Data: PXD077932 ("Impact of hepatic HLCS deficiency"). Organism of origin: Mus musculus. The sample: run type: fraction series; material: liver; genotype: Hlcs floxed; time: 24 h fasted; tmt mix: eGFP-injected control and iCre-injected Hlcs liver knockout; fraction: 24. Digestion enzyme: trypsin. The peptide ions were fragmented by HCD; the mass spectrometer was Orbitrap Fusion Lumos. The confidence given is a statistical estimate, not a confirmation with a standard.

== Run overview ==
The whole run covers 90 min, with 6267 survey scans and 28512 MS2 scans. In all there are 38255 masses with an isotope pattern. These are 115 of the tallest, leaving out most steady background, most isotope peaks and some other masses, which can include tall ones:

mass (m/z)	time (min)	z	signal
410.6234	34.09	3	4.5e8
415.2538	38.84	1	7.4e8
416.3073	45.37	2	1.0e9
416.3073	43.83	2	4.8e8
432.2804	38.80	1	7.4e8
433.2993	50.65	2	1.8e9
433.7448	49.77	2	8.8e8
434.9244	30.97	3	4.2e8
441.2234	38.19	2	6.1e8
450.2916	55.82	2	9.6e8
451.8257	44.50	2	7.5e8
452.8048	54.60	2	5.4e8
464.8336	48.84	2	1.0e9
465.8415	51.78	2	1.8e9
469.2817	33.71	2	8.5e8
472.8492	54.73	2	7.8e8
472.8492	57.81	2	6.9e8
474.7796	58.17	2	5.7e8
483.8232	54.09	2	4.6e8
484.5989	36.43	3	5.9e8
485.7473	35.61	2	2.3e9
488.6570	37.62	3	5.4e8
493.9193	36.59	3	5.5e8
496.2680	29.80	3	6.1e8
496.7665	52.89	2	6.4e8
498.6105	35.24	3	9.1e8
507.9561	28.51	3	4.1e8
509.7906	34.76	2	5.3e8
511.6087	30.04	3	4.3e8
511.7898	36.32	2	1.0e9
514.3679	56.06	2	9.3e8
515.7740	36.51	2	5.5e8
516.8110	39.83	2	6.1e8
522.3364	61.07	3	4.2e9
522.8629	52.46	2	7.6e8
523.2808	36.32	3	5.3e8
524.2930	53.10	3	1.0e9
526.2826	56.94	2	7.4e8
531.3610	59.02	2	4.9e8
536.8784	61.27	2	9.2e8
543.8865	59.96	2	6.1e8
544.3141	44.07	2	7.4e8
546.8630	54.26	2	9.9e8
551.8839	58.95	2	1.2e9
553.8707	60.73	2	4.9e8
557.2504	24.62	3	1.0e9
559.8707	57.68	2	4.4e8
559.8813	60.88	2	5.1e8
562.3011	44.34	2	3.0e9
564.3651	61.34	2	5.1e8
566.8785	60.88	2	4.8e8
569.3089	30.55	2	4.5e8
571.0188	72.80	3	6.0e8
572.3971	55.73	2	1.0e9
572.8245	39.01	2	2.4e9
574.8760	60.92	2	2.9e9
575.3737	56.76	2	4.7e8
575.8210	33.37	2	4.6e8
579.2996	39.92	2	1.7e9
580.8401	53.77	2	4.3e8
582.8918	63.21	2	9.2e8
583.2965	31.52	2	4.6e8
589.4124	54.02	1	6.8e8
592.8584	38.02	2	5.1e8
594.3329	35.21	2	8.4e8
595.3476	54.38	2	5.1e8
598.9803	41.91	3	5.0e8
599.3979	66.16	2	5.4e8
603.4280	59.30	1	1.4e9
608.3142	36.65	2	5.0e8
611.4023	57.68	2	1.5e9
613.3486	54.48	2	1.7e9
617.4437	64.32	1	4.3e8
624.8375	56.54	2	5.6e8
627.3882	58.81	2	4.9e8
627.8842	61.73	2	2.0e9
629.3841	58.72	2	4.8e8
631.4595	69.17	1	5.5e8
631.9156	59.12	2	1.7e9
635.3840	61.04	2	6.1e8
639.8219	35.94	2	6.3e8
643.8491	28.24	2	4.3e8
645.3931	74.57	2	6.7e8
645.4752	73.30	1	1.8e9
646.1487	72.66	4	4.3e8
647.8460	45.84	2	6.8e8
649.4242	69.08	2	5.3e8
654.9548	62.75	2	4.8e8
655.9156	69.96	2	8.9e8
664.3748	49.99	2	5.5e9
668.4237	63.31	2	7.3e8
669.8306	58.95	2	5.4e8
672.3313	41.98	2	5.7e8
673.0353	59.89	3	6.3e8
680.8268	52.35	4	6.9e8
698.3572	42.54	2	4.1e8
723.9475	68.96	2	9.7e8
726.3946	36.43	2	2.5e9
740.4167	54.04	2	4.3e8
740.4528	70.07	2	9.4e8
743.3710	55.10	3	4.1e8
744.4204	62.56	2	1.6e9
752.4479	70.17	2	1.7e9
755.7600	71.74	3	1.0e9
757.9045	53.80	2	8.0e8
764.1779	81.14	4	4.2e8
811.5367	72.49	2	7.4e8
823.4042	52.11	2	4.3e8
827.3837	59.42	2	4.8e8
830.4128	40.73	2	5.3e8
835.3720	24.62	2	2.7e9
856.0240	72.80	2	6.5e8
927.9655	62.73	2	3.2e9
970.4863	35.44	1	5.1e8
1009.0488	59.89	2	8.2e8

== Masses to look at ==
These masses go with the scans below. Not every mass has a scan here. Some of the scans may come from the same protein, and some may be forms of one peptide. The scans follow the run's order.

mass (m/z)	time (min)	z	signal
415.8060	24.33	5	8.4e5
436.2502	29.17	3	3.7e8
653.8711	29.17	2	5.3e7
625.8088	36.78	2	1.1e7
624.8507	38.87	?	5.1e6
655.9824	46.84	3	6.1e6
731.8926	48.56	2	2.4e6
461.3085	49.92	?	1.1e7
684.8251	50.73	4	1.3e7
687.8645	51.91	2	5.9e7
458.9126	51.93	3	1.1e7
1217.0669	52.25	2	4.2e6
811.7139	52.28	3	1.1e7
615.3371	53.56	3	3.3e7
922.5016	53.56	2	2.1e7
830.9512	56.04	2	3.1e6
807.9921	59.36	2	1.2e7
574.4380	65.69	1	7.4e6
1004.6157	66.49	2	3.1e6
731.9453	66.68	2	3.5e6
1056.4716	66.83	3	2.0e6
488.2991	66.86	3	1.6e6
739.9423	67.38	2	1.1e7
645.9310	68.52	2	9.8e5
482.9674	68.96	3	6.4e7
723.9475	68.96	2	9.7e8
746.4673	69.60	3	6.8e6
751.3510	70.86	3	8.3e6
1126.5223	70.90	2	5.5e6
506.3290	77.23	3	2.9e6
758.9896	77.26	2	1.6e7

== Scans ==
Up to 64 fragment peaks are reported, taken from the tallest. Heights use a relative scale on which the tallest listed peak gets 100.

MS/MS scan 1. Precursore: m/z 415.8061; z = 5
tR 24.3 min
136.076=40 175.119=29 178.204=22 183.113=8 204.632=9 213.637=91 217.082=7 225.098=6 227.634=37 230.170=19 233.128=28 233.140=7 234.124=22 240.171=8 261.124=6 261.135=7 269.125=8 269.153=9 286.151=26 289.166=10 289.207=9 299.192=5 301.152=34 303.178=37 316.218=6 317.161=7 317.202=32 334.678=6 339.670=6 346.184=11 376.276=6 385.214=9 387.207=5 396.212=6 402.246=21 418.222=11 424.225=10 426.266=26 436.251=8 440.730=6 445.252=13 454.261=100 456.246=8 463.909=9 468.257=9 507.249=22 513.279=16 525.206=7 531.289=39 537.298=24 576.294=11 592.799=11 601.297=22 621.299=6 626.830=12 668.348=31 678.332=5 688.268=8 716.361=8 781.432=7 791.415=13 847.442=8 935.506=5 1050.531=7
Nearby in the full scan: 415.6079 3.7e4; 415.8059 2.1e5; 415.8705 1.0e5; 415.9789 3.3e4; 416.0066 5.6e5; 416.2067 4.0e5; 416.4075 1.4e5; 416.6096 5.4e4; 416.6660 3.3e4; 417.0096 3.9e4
Best candidate: (tmt)-SHM(ox)PYTNAM(ox)IHEVQR
Estimated probability: 99%
Alternative assignments: none
Matched peaks: 454.261 b2, 136.076 Imm-Y, 531.289 y4, 303.178 y2, 227.634 b2^2, 301.152 b3^2, 317.202 b1, 668.348 y5, 175.119 y1, 233.128 internal PY-28, 286.151 y2-17, 426.266 a2, 537.298 b3-64, 601.297 b3, 402.246 y3, 230.170 whole tag, 513.279 y4-18, 289.207 a1, 436.251 b2-18, 781.432 y6, 334.678 y5^2, 261.124 internal PY, 935.506 y8-64

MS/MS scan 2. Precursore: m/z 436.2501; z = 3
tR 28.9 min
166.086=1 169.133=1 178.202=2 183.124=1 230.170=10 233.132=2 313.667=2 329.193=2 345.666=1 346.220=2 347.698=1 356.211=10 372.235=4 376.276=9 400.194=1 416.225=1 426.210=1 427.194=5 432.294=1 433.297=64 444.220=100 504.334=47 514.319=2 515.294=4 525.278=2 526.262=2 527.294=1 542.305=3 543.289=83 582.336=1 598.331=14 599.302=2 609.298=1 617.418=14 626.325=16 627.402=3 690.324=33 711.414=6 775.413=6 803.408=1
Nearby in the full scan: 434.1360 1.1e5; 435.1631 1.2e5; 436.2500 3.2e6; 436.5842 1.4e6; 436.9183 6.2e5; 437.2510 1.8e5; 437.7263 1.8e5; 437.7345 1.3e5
Best candidate: RATDVM(ox)IAGK(tmt)
Estimated probability: 99%
Alternative assignments: none
Matched peaks: 444.220 b4, 543.289 b5, 433.297 y2, 504.334 y3, 690.324 b6, 626.325 b6-64, 617.418 y4, 230.170 whole tag, 376.276 y1, 775.413 a7, 427.194 b4-17, 515.294 a5, 329.193 b3, 526.262 b5-17, 525.278 b5-18, 803.408 b7, 345.666 b6^2, 416.225 a4, 426.210 b4-18

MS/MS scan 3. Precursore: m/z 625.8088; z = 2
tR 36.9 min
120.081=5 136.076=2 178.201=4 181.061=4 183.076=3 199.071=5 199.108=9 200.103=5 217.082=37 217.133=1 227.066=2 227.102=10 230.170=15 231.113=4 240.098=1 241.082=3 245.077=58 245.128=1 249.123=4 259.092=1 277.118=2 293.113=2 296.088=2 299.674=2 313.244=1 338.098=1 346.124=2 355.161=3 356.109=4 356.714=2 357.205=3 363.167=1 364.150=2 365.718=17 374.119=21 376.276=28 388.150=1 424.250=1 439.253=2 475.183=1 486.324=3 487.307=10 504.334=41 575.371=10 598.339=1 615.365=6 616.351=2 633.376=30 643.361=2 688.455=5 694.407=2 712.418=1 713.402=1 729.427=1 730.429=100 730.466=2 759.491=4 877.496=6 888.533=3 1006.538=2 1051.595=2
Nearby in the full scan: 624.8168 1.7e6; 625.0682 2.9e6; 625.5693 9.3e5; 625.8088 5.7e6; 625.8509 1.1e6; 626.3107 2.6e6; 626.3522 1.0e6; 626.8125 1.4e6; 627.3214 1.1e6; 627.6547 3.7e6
Best candidate: DEEFPEQK(tmt)
Estimated probability: 99%
Alternative assignments: none
Matched peaks: 730.429 y4, 245.077 b2, 504.334 y2, 217.082 a2, 633.376 y3, 376.276 y1, 374.119 b3, 365.718 y4^2, 230.170 whole tag, 227.102 internal PE, 487.307 y2-17, 199.108 internal PE-28, 877.496 y5, 615.365 y3-18, 120.081 Imm-F, 356.109 b3-18, 249.123 internal EF-28, 486.324 y2-18, 357.205 y4-17^2, 355.161 internal PEQ, 241.082 internal EE-18, 346.124 a3, 227.066 b2-18, 439.253 y5^2, 616.351 y3-17, 1006.538 y6, 277.118 internal EF, 356.714 y4-18^2, 713.402 y4-17, 217.133 internal FP-28, 712.418 y4-18, 259.092 internal EE, 245.128 internal FP

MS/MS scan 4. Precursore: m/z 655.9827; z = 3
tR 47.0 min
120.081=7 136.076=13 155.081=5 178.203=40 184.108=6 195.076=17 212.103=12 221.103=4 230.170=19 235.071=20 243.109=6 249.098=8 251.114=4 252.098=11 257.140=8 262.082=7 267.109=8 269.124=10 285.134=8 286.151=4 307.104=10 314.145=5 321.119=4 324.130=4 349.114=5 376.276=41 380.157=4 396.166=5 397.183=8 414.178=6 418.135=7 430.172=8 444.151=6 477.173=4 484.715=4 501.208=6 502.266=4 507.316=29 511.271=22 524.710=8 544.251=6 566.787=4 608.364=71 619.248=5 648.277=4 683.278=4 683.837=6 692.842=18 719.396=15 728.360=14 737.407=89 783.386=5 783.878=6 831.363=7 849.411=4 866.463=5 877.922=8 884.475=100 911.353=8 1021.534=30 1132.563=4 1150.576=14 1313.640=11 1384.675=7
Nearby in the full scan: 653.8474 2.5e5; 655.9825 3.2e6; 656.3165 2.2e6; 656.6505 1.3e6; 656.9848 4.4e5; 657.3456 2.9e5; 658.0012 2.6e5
Best candidate: NPGNQAAYEHFETMK(tmt)
Estimated probability: 98%
Alternative assignments: none
Matched peaks: 884.475 y5, 737.407 y4, 608.364 y3, 376.276 y1, 1021.534 y6, 507.316 y2, 511.271 y6^2, 230.170 whole tag, 692.842 y9^2, 195.076 b2-17, 719.396 y4-18, 1150.576 y7, 728.360 y10^2, 136.076 Imm-Y, 212.103 b2, 252.098 b3-17, 1313.640 y8, 269.124 b3, 430.172 internal YEH, 285.134 internal HF, 877.922 y13^2, 267.109 internal EH, 397.183 internal PGNQ, 249.098 internal EH-18, 257.140 internal HF-28, 120.081 Imm-F, 1384.675 y9, 184.108 a2, 683.837 y9-18^2, 501.208 internal AYEH, 243.109 internal NQ, 414.178 internal EHF, 783.878 y11-17^2, 866.463 y5-18, 783.386 y11-18^2, 314.145 internal NQA, 396.166 internal EHF-18, 155.081 internal PG, 502.266 y6-18^2, 849.411 y12^2, 1132.563 y7-18, 566.787 y7-18^2, 251.114 b3-18

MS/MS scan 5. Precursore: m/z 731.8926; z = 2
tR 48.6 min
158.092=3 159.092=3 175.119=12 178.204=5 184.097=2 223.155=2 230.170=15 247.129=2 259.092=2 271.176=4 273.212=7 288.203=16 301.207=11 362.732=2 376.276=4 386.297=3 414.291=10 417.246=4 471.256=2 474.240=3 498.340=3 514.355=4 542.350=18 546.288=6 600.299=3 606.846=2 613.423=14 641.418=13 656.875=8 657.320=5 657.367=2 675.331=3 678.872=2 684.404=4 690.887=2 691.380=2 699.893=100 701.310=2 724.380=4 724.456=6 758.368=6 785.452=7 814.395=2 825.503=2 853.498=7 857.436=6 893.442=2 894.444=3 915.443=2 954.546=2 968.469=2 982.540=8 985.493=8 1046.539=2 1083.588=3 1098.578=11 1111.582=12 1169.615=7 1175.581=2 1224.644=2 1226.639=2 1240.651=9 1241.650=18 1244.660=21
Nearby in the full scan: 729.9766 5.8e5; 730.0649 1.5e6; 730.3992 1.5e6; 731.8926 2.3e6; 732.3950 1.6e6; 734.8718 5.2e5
Best candidate: (tmt)-ALQVM(ox)EEELR
Estimated probability: 99%
Alternative assignments: none
Matched peaks: 699.893 p-64^2, 542.350 b3, 288.203 y2, 230.170 whole tag, 613.423 a4, 641.418 b4, 1111.582 b8-64, 175.119 y1, 1098.578 y9-64, 301.207 b1, 414.291 b2, 982.540 b7-64, 985.493 y8-64, 853.498 b6-64, 273.212 a1, 857.436 y7-64, 546.288 y4, 724.456 b5-64, 758.368 y6-64, 657.320 y5-18, 271.176 y2-17, 417.246 y3, 514.355 a3, 675.331 y5, 386.297 a2, 158.092 y1-17, 1175.581 b8, 1046.539 b7

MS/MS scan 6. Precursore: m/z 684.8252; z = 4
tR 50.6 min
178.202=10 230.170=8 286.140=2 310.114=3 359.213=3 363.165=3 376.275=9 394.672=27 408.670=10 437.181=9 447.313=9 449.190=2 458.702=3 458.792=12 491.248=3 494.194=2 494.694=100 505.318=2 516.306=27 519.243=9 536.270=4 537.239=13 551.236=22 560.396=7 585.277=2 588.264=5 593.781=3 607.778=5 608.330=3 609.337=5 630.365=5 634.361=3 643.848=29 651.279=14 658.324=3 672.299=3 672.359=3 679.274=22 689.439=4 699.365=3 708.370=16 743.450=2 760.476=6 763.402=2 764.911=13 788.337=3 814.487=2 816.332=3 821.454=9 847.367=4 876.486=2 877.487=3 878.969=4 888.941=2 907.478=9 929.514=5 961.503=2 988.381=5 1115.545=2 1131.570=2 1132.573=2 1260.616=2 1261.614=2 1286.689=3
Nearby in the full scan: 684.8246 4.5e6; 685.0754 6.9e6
Best candidate: no peptide assigned

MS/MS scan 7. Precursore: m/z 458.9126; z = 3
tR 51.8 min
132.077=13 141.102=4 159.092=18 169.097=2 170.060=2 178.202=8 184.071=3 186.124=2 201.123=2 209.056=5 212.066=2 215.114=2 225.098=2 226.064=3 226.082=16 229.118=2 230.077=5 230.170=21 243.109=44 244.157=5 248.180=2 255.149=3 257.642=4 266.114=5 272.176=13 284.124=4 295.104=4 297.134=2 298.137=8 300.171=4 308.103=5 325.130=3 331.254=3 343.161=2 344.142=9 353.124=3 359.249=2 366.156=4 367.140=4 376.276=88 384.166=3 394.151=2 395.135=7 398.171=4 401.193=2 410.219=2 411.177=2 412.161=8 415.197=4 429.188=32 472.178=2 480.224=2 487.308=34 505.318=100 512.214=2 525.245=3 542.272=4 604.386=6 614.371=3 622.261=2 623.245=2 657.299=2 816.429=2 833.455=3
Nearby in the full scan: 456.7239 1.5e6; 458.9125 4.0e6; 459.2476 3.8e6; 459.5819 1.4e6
Best candidate: NQWIDNVEK(tmt)
Estimated probability: 99%
Alternative assignments: none
Matched peaks: 505.318 y2, 376.276 y1, 243.109 b2, 487.308 y2-18, 429.188 b3, 230.170 whole tag, 159.092 Imm-W, 226.082 b2-17, 272.176 internal WI-28, 412.161 b3-17, 604.386 y3, 230.077 internal DN, 244.157 y2-18^2, 542.272 b4, 415.197 internal WID, 300.171 internal WI, 525.245 b4-17, 833.455 y5, 816.429 y5-17, 201.123 internal ID-28, 657.299 b5, 229.118 internal ID, 343.161 internal IDN, 359.249 y1-17, 401.193 a3, 225.098 b2-18, 411.177 b3-18, 215.114 a2

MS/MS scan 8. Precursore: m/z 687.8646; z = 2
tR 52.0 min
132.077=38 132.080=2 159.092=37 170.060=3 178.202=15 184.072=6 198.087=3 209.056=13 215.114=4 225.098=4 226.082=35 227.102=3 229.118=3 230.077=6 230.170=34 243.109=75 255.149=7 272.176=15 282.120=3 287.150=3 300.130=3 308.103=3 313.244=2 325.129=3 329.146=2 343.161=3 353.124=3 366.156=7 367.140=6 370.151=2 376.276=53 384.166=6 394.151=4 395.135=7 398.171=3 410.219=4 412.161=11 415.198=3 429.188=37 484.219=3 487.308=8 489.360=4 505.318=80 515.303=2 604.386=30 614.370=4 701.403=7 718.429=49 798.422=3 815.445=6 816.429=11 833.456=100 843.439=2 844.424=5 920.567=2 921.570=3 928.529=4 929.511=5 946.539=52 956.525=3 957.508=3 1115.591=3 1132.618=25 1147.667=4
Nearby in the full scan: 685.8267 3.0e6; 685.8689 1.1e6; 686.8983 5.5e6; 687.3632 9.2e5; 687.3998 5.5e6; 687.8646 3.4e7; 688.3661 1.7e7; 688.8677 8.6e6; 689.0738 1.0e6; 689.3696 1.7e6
Same neutral mass as scan 7, in a different charge state and at about the same time. Shared peaks include scan 7's b2, b3, y1, y2, y3 and y5.
Best candidate: NQWIDNVEK(tmt)
Estimated probability: 99%
Alternative assignments: none
Matched peaks: 833.456 y5, 505.318 y2, 243.109 b2, 376.276 y1, 946.539 y6, 718.429 y4, 429.188 b3, 159.092 Imm-W, 226.082 b2-17, 230.170 whole tag, 604.386 y3, 1132.618 y7, 412.161 b3-17, 816.429 y5-17, 487.308 y2-18, 701.403 y4-17, 815.445 y5-18, 230.077 internal DN, 929.511 y6-17, 215.114 a2, 225.098 b2-18, 928.529 y6-18, 1115.591 y7-17, 415.198 internal WID, 343.161 internal IDN, 229.118 internal ID, 329.146 internal DNV

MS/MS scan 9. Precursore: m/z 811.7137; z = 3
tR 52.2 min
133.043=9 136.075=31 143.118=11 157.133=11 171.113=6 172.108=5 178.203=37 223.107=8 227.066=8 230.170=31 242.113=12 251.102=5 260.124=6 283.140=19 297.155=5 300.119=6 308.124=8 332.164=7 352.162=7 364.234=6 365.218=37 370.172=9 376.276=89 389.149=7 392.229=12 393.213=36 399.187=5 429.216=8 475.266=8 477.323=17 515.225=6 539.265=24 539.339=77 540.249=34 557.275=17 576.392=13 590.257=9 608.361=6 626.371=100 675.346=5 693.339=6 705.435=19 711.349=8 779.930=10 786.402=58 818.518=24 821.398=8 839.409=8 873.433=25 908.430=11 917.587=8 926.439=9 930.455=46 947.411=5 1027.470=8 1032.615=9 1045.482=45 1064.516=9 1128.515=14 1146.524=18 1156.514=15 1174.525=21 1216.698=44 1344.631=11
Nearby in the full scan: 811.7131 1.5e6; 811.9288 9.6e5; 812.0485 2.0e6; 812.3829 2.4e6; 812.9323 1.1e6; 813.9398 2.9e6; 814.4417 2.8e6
Best candidate: QPAIM(ox)PGQSYGLEDGSC(cam)SYK(tmt)
Estimated probability: 99%
Alternative assignments: none
Matched peaks: 626.371 y3, 376.276 y1, 539.339 y2, 786.402 y4, 930.455 y6, 1045.482 y7, 393.213 b4-17, 540.249 b5-17, 136.075 Imm-Y, 230.170 whole tag, 873.433 y5, 539.265 b5-18, 1174.525 y8, 283.140 internal PGQ, 1146.524 b11, 557.275 b5, 1156.514 y8-18, 1128.515 b11-18, 392.229 b4-18, 143.118 internal GL-28, 1344.631 y10, 908.430 b9-18, 926.439 b9, 370.172 internal PGQS, 133.043 Imm-C(cam), 590.257 internal PGQSYG, 839.409 b8, 1027.470 y7-18, 429.216 internal PAIM(ox), 223.107 internal SY-28, 711.349 b7, 308.124 internal SYG, 821.398 b8-18, 332.164 internal AIM(ox), 608.361 y3-18, 693.339 b7-18, 171.113 internal GL, 251.102 internal SY, 297.155 b3

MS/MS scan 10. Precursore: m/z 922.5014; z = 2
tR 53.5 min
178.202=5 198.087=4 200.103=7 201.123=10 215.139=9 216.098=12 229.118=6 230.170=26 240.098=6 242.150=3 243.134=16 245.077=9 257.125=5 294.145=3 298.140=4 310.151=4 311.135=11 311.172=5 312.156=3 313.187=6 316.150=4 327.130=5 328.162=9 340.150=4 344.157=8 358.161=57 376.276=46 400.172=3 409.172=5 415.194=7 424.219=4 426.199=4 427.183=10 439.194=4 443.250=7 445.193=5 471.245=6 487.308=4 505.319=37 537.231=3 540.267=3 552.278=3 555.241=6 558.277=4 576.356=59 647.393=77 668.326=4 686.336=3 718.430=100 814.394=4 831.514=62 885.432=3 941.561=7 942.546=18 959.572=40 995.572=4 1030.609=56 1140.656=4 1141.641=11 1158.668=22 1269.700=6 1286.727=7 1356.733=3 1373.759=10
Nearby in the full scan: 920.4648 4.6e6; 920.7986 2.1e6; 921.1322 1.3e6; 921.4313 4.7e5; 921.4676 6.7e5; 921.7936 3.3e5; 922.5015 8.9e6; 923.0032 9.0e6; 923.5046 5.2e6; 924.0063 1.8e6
Best candidate: IEDLSQQAQLAAAEK(tmt)
Estimated probability: 99%
Alternative assignments: none
Matched peaks: 718.430 y5, 647.393 y4, 831.514 y6, 576.356 y3, 358.161 b3, 1030.609 y8, 376.276 y1, 959.572 y7, 505.319 y2, 230.170 whole tag, 1158.668 y9, 942.546 y7-17, 243.134 b2, 216.098 internal SQ, 1141.641 y9-17, 201.123 internal LS, 1373.759 y11, 215.139 a2, 328.162 internal QQA, 245.077 internal ED, 344.157 internal SQQ, 1286.727 y10, 200.103 internal QA, 415.194 internal SQQA, 443.250 a4, 941.561 y7-18, 229.118 internal DL, 1269.700 y10-17, 471.245 b4, 313.187 internal AQL, 257.125 internal QQ, 445.193 internal EDLS, 340.150 b3-18, 298.140 internal DLS-18, 198.087 internal SQ-18, 316.150 internal DLS, 814.394 b7, 558.277 b5, 1140.656 y9-18, 487.308 y2-18, 668.326 b6-18, 885.432 b8, 686.336 b6, 540.267 b5-18, 242.150 internal QL, 1356.733 y11-17

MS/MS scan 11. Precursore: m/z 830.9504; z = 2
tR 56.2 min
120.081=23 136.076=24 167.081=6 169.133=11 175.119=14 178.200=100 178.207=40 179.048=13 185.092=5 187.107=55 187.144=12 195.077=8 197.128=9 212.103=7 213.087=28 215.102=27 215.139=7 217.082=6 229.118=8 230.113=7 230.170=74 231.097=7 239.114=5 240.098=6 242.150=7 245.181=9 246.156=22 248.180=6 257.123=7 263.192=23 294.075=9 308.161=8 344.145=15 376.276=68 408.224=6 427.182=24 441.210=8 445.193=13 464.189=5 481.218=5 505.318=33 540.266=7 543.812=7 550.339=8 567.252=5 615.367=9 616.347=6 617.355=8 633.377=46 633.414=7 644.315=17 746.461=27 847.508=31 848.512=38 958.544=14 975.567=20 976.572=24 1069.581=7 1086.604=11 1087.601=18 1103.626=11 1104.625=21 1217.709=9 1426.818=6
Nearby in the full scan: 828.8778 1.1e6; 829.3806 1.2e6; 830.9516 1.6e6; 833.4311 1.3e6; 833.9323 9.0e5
Best candidate: DVETLQQTIQEK(tmt)
Estimated probability: 99%
Alternative assignments: none
Matched peaks: 230.170 whole tag, 376.276 y1, 187.107 a2, 633.377 y3, 505.318 y2, 847.508 y5, 746.461 y4, 215.102 b2, 427.182 b4-18, 976.572 y6 13C, 975.567 y6, 344.145 b3, 958.544 y6-17, 445.193 b4, 1086.604 y7-17, 1103.626 y7, 615.367 y3-18, 540.266 b5-18, 616.347 y3-17

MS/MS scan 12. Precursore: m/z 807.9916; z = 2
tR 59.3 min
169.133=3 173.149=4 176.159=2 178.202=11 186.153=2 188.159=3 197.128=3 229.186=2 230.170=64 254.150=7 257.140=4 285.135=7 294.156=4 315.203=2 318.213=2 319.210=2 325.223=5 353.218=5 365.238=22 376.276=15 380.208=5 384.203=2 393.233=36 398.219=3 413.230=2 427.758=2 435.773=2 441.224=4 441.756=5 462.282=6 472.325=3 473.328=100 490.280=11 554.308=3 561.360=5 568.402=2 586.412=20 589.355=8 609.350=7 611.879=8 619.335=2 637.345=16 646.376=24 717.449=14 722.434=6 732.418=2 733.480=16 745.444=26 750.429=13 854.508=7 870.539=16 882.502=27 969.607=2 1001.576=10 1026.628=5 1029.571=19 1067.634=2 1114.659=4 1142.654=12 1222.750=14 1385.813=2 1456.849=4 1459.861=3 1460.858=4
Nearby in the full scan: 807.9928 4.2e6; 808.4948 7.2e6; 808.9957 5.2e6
Best candidate: (tmt)-YPVGVHFLPK(tmt)
Estimated probability: 99%
Alternative assignments: none
Matched peaks: 473.328 y2, 230.170 whole tag, 393.233 b1, 882.502 b6, 745.444 b5, 646.376 b4, 365.238 a1, 586.412 y3, 1029.571 b7, 870.539 y5, 637.345 internal PVGVHF, 733.480 y4, 376.276 y1, 717.449 a5, 1222.750 y9, 1142.654 b8, 490.280 internal PVGVH, 1001.576 a7, 589.355 b3, 611.879 y9^2, 854.508 a6, 285.135 internal HF, 254.150 internal PVG, 1026.628 y7, 353.218 internal PVGV, 441.756 b6^2, 561.360 a3, 294.156 internal GVH, 441.224 internal GVHF, 1114.659 a8, 257.140 internal HF-28, 398.219 internal HFL, 197.128 internal PV, 169.133 internal PV-28, 384.203 internal VHF, 568.402 y3-18, 969.607 y6, 435.773 y5^2

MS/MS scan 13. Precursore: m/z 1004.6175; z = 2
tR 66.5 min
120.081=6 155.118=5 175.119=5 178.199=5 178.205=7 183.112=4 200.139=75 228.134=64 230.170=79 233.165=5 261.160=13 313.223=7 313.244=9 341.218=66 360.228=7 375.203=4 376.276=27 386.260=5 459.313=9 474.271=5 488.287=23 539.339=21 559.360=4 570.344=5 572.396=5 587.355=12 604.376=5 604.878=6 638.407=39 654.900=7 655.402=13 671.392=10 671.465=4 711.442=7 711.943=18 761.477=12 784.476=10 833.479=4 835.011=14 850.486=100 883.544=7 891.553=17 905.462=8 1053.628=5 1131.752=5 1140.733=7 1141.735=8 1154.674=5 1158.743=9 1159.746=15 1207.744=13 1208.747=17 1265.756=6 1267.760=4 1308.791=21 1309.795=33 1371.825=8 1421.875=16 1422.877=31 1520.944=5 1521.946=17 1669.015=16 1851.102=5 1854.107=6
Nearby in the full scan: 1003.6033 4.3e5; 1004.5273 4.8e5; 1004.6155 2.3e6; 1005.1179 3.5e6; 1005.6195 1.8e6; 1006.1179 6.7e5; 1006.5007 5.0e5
Best candidate: NILFVITK(tmt)PDVYK(tmt)
Estimated probability: 99%
Alternative assignments: none
Matched peaks: 850.486 y5, 230.170 whole tag, 200.139 a2, 341.218 b3, 228.134 b2, 638.407 y3, 1309.795 y7 13C, 376.276 y1, 488.287 b4, 1308.791 y7, 539.339 y2, 1208.747 y6 13C, 1421.875 y8, 261.160 internal LF, 1207.744 y6, 587.355 b5, 671.392 internal TK(tmt)PD, 459.313 internal TK(tmt), 1158.743 b8, 1141.735 b8-18 13C, 654.900 y7^2, 711.442 y8^2, 360.228 internal LFV, 313.223 a3, 1140.733 b8-18, 604.878 y6^2 13C, 120.081 Imm-F, 233.165 internal LF-28, 1520.944 y9, 604.376 y6^2, 572.396 internal ITK(tmt), 570.344 internal K(tmt)PD, 671.465 internal VITK(tmt), 559.360 a5

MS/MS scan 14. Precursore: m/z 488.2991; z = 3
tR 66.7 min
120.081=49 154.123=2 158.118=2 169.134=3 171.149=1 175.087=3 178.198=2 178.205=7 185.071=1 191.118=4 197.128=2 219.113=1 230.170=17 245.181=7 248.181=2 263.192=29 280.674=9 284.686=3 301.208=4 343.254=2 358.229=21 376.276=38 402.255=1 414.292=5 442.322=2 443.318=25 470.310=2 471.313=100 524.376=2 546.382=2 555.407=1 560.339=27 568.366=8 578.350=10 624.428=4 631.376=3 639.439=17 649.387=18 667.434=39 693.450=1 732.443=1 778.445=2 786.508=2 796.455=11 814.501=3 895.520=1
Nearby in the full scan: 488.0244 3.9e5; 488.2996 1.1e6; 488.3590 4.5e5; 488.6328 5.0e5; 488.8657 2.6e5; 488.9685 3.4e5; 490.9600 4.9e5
Best candidate: (tmt)-AGIPVFAW(ox)K(tmt)
Estimated probability: 90%
Alternative assignments: none
Matched peaks: 471.313 b3, 120.081 Imm-F, 667.434 b5, 376.276 y1, 560.339 y2-18, 443.318 a3, 358.229 b2, 649.387 y3, 230.170 whole tag, 639.439 a5, 796.455 y4, 578.350 y2, 568.366 b4, 191.118 internal FA-28, 301.208 b1, 631.376 y3-18, 169.134 internal PV-28, 814.501 b6, 786.508 a6, 197.128 internal PV, 778.445 y4-18, 219.113 internal FA, 895.520 y5

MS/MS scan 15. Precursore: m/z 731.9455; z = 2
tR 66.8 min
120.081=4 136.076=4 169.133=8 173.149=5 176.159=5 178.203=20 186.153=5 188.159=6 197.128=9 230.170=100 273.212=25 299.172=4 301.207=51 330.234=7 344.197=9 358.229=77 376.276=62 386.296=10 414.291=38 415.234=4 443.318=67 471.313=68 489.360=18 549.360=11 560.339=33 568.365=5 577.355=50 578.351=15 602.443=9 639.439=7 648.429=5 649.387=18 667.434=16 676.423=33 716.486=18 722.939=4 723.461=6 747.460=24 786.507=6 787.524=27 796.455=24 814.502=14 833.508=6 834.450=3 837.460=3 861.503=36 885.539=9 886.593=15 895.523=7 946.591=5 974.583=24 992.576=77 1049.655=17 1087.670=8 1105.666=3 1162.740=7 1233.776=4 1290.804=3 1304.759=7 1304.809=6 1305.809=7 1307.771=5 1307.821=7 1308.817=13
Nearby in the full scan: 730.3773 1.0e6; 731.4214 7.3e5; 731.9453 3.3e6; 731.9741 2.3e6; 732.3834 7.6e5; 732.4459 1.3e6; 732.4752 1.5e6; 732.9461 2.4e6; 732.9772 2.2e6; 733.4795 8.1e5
Same neutral mass as scan 14, in a different charge state and at about the same time. Recurring here: scan 14's b4, b5, b6, y1, y2, y3, y4 and y5.
Best candidate: (tmt)-AGIPVFAW(ox)K(tmt)
Estimated probability: 90%
Alternative assignments: none
Matched peaks: 230.170 whole tag, 358.229 b2, 992.576 y6, 471.313 b3, 443.318 a3, 376.276 y1, 301.207 b1, 560.339 y2-18, 273.212 a1, 796.455 y4, 649.387 y3, 667.434 b5, 578.351 y2, 814.502 b6, 197.128 internal PV, 885.539 b7, 344.197 internal PVF, 169.133 internal PV-28, 330.234 a2, 895.523 y5, 639.439 a5, 786.507 a6, 568.365 b4, 415.234 internal PVFA, 120.081 Imm-F, 722.939 p-18^2, 1105.666 y7

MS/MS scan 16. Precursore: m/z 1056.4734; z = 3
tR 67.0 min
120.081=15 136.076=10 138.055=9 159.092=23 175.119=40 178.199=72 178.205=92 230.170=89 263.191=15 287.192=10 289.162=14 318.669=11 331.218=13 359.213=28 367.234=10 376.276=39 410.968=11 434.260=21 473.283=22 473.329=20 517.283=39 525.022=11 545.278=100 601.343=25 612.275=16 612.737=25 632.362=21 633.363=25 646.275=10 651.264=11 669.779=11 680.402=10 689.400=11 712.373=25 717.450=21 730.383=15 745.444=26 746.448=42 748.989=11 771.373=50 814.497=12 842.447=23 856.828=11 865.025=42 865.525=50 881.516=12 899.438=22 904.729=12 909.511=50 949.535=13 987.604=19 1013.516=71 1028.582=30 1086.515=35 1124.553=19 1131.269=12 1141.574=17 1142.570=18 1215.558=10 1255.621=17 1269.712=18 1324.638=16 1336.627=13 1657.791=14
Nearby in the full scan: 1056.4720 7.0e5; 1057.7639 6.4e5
Best candidate: unassigned

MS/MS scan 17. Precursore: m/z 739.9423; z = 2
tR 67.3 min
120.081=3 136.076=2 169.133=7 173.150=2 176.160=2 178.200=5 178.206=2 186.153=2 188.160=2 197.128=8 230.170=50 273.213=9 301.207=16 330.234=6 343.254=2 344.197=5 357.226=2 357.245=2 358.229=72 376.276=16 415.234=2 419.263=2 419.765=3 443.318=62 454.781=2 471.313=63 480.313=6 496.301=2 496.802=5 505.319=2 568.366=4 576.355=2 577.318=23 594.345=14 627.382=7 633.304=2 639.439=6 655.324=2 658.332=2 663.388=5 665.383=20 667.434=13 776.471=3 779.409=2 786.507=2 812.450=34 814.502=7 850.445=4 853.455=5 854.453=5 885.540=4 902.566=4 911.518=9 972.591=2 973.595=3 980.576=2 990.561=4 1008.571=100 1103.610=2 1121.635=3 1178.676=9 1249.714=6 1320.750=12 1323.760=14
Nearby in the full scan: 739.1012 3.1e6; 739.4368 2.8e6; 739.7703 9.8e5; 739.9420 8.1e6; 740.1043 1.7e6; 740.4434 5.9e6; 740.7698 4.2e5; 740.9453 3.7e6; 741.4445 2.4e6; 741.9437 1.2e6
Relative to scan 15, the neutral mass is about 15.99 Da heavier. Shared peaks include that scan's b1, b2, b3, b4, b5, b6, b7 and y1. Shifted by that mass: scan 15's y2 to 594.345, y3 to 665.383, y4 to 812.450, y5 to 911.518, y6 to 1008.571.
Best candidate: (tmt)-AGIPVFAW(diox)K(tmt)
Estimated probability: 90%
Alternative assignments: none
Matched peaks: 1008.571 y6, 358.229 b2, 471.313 b3, 443.318 a3, 230.170 whole tag, 812.450 y4, 577.318 y2-17, 665.383 y3, 376.276 y1, 301.207 b1, 594.345 y2, 667.434 b5, 911.518 y5, 273.213 a1, 1178.676 y8, 197.128 internal PV, 814.502 b6, 169.133 internal PV-28, 330.234 a2, 639.439 a5, 344.197 internal PVF, 885.540 b7, 568.366 b4, 120.081 Imm-F, 1103.610 b8, 633.304 internal PVFAW(diox), 786.507 a6, 415.234 internal PVFA

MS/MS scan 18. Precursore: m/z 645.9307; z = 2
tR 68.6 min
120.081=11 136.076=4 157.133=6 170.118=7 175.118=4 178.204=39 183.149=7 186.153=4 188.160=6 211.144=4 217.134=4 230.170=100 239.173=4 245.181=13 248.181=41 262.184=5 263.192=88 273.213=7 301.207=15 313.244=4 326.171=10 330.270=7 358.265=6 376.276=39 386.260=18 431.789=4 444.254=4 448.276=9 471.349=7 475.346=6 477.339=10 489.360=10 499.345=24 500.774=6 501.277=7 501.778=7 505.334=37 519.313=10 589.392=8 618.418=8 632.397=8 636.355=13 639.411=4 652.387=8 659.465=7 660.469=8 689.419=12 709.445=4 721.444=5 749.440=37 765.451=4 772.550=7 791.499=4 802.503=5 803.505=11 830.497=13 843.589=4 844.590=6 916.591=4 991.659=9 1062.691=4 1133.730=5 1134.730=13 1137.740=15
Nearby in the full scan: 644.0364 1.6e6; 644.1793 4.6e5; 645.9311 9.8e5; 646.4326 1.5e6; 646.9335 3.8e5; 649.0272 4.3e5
Best candidate: (tmt)-AFALGILK(tmt)
Estimated probability: 99%
Alternative assignments: none
Matched peaks: 230.170 whole tag, 376.276 y1, 301.207 b1, 689.419 b5, 120.081 Imm-F, 489.360 y2, 519.313 b3, 448.276 b2, 632.397 b4, 659.465 y4, 273.213 a1, 471.349 y2-18, 772.550 y5, 358.265 y1-18, 802.503 b6, 843.589 y6

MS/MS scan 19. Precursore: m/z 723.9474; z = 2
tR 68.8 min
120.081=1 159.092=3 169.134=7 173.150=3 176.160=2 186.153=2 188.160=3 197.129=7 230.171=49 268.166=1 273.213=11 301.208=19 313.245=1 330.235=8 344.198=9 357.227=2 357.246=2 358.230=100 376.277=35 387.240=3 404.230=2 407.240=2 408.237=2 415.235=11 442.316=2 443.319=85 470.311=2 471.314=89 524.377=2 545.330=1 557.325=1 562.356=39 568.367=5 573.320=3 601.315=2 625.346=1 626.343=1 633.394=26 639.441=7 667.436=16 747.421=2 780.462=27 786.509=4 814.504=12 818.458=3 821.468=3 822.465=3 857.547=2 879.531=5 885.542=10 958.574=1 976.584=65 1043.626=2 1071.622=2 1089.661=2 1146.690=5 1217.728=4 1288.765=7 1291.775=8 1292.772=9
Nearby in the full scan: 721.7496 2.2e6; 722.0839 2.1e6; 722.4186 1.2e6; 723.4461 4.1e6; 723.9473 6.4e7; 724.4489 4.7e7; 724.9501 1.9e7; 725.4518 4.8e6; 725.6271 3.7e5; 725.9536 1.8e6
Compared with scan 14, this peptide measures about 16.00 Da lighter. The peaks in common include scan 14's b1, b2, b3, b4, b5, b6 and y1. Moved by the same mass: scan 14's y2 to 562.356, y3 to 633.394, y4 to 780.462, y5 to 879.531.
Best candidate: (tmt)-AGIPVFAWK(tmt)
Estimated probability: 99%
Alternative assignments: none
Matched peaks: 358.230 b2, 471.314 b3, 443.319 a3, 976.584 y6, 230.171 whole tag, 562.356 y2, 376.277 y1, 780.462 y4, 633.394 y3, 301.208 b1, 667.436 b5, 814.504 b6, 415.235 internal PVFA, 273.213 a1, 885.542 b7, 344.198 internal PVF, 330.235 a2, 169.134 internal PV-28, 639.441 a5, 197.129 internal PV, 879.531 y5, 1146.690 y8, 568.367 b4, 786.509 a6, 159.092 Imm-W, 601.315 internal PVFAW, 1071.622 b8, 857.547 a7, 1043.626 a8, 1089.661 y7, 120.081 Imm-F, 268.166 internal GIP

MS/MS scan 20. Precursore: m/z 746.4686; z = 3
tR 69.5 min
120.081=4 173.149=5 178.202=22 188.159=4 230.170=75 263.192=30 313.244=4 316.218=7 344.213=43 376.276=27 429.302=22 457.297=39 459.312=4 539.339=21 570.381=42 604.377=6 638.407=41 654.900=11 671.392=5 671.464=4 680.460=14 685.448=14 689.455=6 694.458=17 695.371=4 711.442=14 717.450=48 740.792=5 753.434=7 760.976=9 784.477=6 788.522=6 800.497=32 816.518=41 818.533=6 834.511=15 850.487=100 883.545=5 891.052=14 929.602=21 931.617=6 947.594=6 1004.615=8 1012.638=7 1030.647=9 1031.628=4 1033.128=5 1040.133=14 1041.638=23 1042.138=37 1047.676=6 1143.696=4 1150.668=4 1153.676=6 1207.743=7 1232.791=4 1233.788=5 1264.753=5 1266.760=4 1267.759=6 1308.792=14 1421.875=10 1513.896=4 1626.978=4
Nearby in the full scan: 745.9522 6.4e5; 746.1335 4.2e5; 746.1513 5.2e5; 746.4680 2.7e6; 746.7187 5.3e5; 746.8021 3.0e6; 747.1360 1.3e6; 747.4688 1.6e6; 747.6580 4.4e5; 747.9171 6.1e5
Relative to scan 13, this peptide measures about 229.16 Da heavier. Recurring here: that scan's y3, y5, y6, y6^2, y7, y7^2, y8 and y8^2. Moved by the same mass: that scan's b2 to 457.297, b3 to 570.381, b4 to 717.450, b5 to 816.518.
Best candidate: (tmt)-NILFVITK(tmt)PDVYK(tmt)
Estimated probability: 99%
Alternative assignments: none
Matched peaks: 850.487 y5, 230.170 whole tag, 717.450 b4, 344.213 b1, 570.381 b3, 638.407 y3, 816.518 b5, 457.297 b2, 800.497 b10^2, 376.276 y1, 429.302 a2, 929.602 b6, 539.339 y2, 694.458 b8^2, 834.511 y10^2, 891.052 y11^2, 685.448 b8-18^2, 711.442 y8^2, 1308.792 y7, 654.900 y7^2, 1421.875 y8, 1030.647 b7, 760.976 y9^2, 1207.743 y6, 1012.638 b7-18, 753.434 y4, 316.218 a1, 788.522 a5, 604.377 y6^2, 689.455 a4, 947.594 y12^2, 740.792 p-17^3, 671.392 internal TK(tmt)PD, 120.081 Imm-F, 459.312 internal TK(tmt), 671.464 internal VITK(tmt)

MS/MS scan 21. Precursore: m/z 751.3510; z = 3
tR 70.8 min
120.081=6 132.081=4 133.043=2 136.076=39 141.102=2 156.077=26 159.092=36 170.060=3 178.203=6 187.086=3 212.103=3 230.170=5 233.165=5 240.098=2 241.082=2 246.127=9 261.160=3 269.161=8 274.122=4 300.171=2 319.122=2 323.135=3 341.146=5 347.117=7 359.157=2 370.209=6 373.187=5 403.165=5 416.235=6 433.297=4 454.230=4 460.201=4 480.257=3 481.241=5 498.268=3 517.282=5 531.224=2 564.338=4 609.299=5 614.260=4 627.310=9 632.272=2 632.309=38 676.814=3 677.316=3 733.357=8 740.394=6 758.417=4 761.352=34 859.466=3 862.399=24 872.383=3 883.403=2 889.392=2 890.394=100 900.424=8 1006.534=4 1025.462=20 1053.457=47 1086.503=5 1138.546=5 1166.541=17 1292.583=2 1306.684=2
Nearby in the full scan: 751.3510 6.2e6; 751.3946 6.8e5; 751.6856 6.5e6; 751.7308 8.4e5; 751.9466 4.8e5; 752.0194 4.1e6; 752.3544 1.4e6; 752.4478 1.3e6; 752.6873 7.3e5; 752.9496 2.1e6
Best candidate: (tmt)-GETDEEYLWC(cam)IEQTLH
Estimated probability: 99%
Alternative assignments: none
Matched peaks: 890.394 b6, 1053.457 b7, 136.076 Imm-Y, 632.309 b4, 159.092 Imm-W, 761.352 b5, 156.077 y1, 862.399 a6, 1025.462 a7, 1166.541 b8, 246.127 internal C(cam)I-28, 627.310 y5, 900.424 y7, 269.161 y2, 733.357 a5, 347.117 internal WC(cam), 370.209 y3, 416.235 b2, 740.394 y6, 517.282 b3, 230.170 whole tag, 1086.503 y8, 341.146 internal EQT-18, 403.165 internal C(cam)IE, 481.241 y4-17, 1138.546 a8, 609.299 y5-18, 274.122 internal C(cam)I, 460.201 internal LWC(cam), 480.257 y4-18, 498.268 y4, 872.383 b6-18, 359.157 internal EQT, 133.043 Imm-C(cam), 883.403 y7-17, 531.224 internal C(cam)IEQ, 319.122 internal WC(cam)-28, 300.171 internal LW

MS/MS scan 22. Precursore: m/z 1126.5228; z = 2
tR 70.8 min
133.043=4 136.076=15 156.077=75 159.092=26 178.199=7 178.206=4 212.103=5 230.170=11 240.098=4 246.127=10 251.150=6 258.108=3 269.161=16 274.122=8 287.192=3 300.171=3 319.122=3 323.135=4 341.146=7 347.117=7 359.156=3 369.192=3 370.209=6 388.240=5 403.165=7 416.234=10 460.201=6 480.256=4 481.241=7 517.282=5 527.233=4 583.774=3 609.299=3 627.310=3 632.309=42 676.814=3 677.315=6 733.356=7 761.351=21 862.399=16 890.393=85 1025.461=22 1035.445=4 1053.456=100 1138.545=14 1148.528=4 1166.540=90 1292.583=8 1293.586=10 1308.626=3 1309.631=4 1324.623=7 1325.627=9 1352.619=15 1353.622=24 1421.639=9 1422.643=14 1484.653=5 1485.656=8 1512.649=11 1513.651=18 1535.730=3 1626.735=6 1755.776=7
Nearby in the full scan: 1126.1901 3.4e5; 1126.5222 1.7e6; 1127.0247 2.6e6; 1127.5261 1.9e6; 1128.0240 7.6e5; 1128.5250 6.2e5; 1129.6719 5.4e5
The same neutral mass as scan 21, in a different charge state and at about the same time. Shared peaks include scan 21's b5, b6, b7, b8, y1, y2, y3 and y5.
Best candidate: (tmt)-GETDEEYLWC(cam)IEQTLH
Estimated probability: 99%
Alternative assignments: none
Matched peaks: 1053.456 b7, 1166.540 b8, 890.393 b6, 156.077 y1, 632.309 b4, 159.092 Imm-W, 1353.622 b9 13C, 1025.461 a7, 761.351 b5, 1513.651 b10 13C, 269.161 y2, 862.399 a6, 136.076 Imm-Y, 1352.619 b9, 1138.545 a8, 230.170 whole tag, 1512.649 b10, 246.127 internal C(cam)I-28, 416.234 b2, 1325.627 a9 13C, 274.122 internal C(cam)I, 347.117 internal WC(cam), 481.241 y4-17, 1324.623 a9, 341.146 internal EQT-18, 403.165 internal C(cam)IE, 733.356 a5, 370.209 y3, 251.150 y2-18, 460.201 internal LWC(cam), 517.282 b3, 388.240 a2, 1484.653 a10, 1035.445 b7-18, 240.098 internal EQ-18, 1148.528 b8-18, 480.256 y4-18, 133.043 Imm-C(cam), 627.310 y5, 287.192 b1, 359.156 internal EQT, 319.122 internal WC(cam)-28, 258.108 internal EQ, 609.299 y5-18, 300.171 internal LW

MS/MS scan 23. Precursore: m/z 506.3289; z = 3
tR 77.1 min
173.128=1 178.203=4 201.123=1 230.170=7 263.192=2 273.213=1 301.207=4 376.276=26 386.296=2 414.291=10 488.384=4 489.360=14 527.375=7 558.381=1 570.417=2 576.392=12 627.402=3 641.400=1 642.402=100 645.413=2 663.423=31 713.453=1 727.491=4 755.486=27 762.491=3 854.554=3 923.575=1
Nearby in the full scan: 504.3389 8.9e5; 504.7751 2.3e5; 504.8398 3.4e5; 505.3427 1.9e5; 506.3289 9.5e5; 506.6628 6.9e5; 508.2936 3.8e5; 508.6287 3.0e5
Best candidate: (tmt)-ALIDIVSSLK(tmt)
Estimated probability: 99%
Alternative assignments: none
Matched peaks: 642.402 b4, 663.423 y4, 755.486 b5, 376.276 y1, 489.360 y2, 576.392 y3, 414.291 b2, 230.170 whole tag, 527.375 b3, 301.207 b1, 727.491 a5, 762.491 y5, 854.554 b6, 645.413 y4-18, 386.296 a2, 173.128 internal SL-28, 558.381 y3-18, 923.575 b7-18, 273.213 a1, 201.123 internal SL

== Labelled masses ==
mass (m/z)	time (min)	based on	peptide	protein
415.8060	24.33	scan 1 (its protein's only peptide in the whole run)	(tmt)-SHM(ox)PYTNAM(ox)IHEVQR	Cyp2c54 (rests on one peptide)
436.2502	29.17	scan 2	RATDVM(ox)IAGK(tmt)	Ahcy
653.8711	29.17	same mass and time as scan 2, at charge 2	RATDVM(ox)IAGK(tmt)	Ahcy
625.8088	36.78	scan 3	DEEFPEQK(tmt)	Vcl
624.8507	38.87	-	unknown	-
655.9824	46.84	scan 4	NPGNQAAYEHFETMK(tmt)	Vcl
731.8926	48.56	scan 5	(tmt)-ALQVM(ox)EEELR	Golgb1
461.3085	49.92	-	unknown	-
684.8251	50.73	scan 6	unknown	-
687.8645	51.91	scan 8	NQWIDNVEK(tmt)	Vcl
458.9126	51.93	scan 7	NQWIDNVEK(tmt)	Vcl
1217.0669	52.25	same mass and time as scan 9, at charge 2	QPAIM(ox)PGQSYGLEDGSC(cam)SYK(tmt)	Hnrnpl
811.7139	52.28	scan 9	QPAIM(ox)PGQSYGLEDGSC(cam)SYK(tmt)	Hnrnpl
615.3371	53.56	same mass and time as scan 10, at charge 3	IEDLSQQAQLAAAEK(tmt)	Naca
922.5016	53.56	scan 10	IEDLSQQAQLAAAEK(tmt)	Naca
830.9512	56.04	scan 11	DVETLQQTIQEK(tmt)	Golgb1
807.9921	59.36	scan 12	(tmt)-YPVGVHFLPK(tmt)	Ahcy
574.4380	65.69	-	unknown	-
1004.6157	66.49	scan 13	NILFVITK(tmt)PDVYK(tmt)	Naca
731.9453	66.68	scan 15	(tmt)-AGIPVFAW(ox)K(tmt)	Ahcy
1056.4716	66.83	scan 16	unknown	-
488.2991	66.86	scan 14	(tmt)-AGIPVFAW(ox)K(tmt)	Ahcy
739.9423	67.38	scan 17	(tmt)-AGIPVFAW(diox)K(tmt)	Ahcy
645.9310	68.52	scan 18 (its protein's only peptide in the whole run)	(tmt)-AFALGILK(tmt)	Naa35 (rests on one peptide)
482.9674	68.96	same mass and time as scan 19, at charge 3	(tmt)-AGIPVFAWK(tmt)	Ahcy
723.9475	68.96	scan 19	(tmt)-AGIPVFAWK(tmt)	Ahcy
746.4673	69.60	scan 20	(tmt)-NILFVITK(tmt)PDVYK(tmt)	Naca
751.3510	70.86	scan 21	(tmt)-GETDEEYLWC(cam)IEQTLH	Ahcy
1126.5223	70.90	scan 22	(tmt)-GETDEEYLWC(cam)IEQTLH	Ahcy
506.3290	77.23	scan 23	(tmt)-ALIDIVSSLK(tmt)	Fads2
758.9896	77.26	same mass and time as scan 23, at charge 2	(tmt)-ALIDIVSSLK(tmt)	Fads2

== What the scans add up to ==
- Scans 2, 12, 14, 15, 17, 19, 21 and 22: 4 peptides of Adenosylhomocysteinase (Ahcy, P50247). These scans cover residues 95-119, 205-214 and 379-388 of its 432 residues.
- Scans 3, 4, 7 and 8: 3 peptides of Vinculin (Vcl, Q64727). These scans cover residues 685-708 and 882-889 of its 1066 residues.
- Scans 5 and 11: 2 peptides of Golgb1 protein (Golgb1, B2RWW2). These scans cover residues 889-900 and 2910-2919 of its 3238 residues.
- Scans 10, 13 and 20: 2 peptides of Nascent polypeptide-associated complex subunit alpha (Naca, Q60817). These scans cover residues 101-113 and 128-142 of its 215 residues.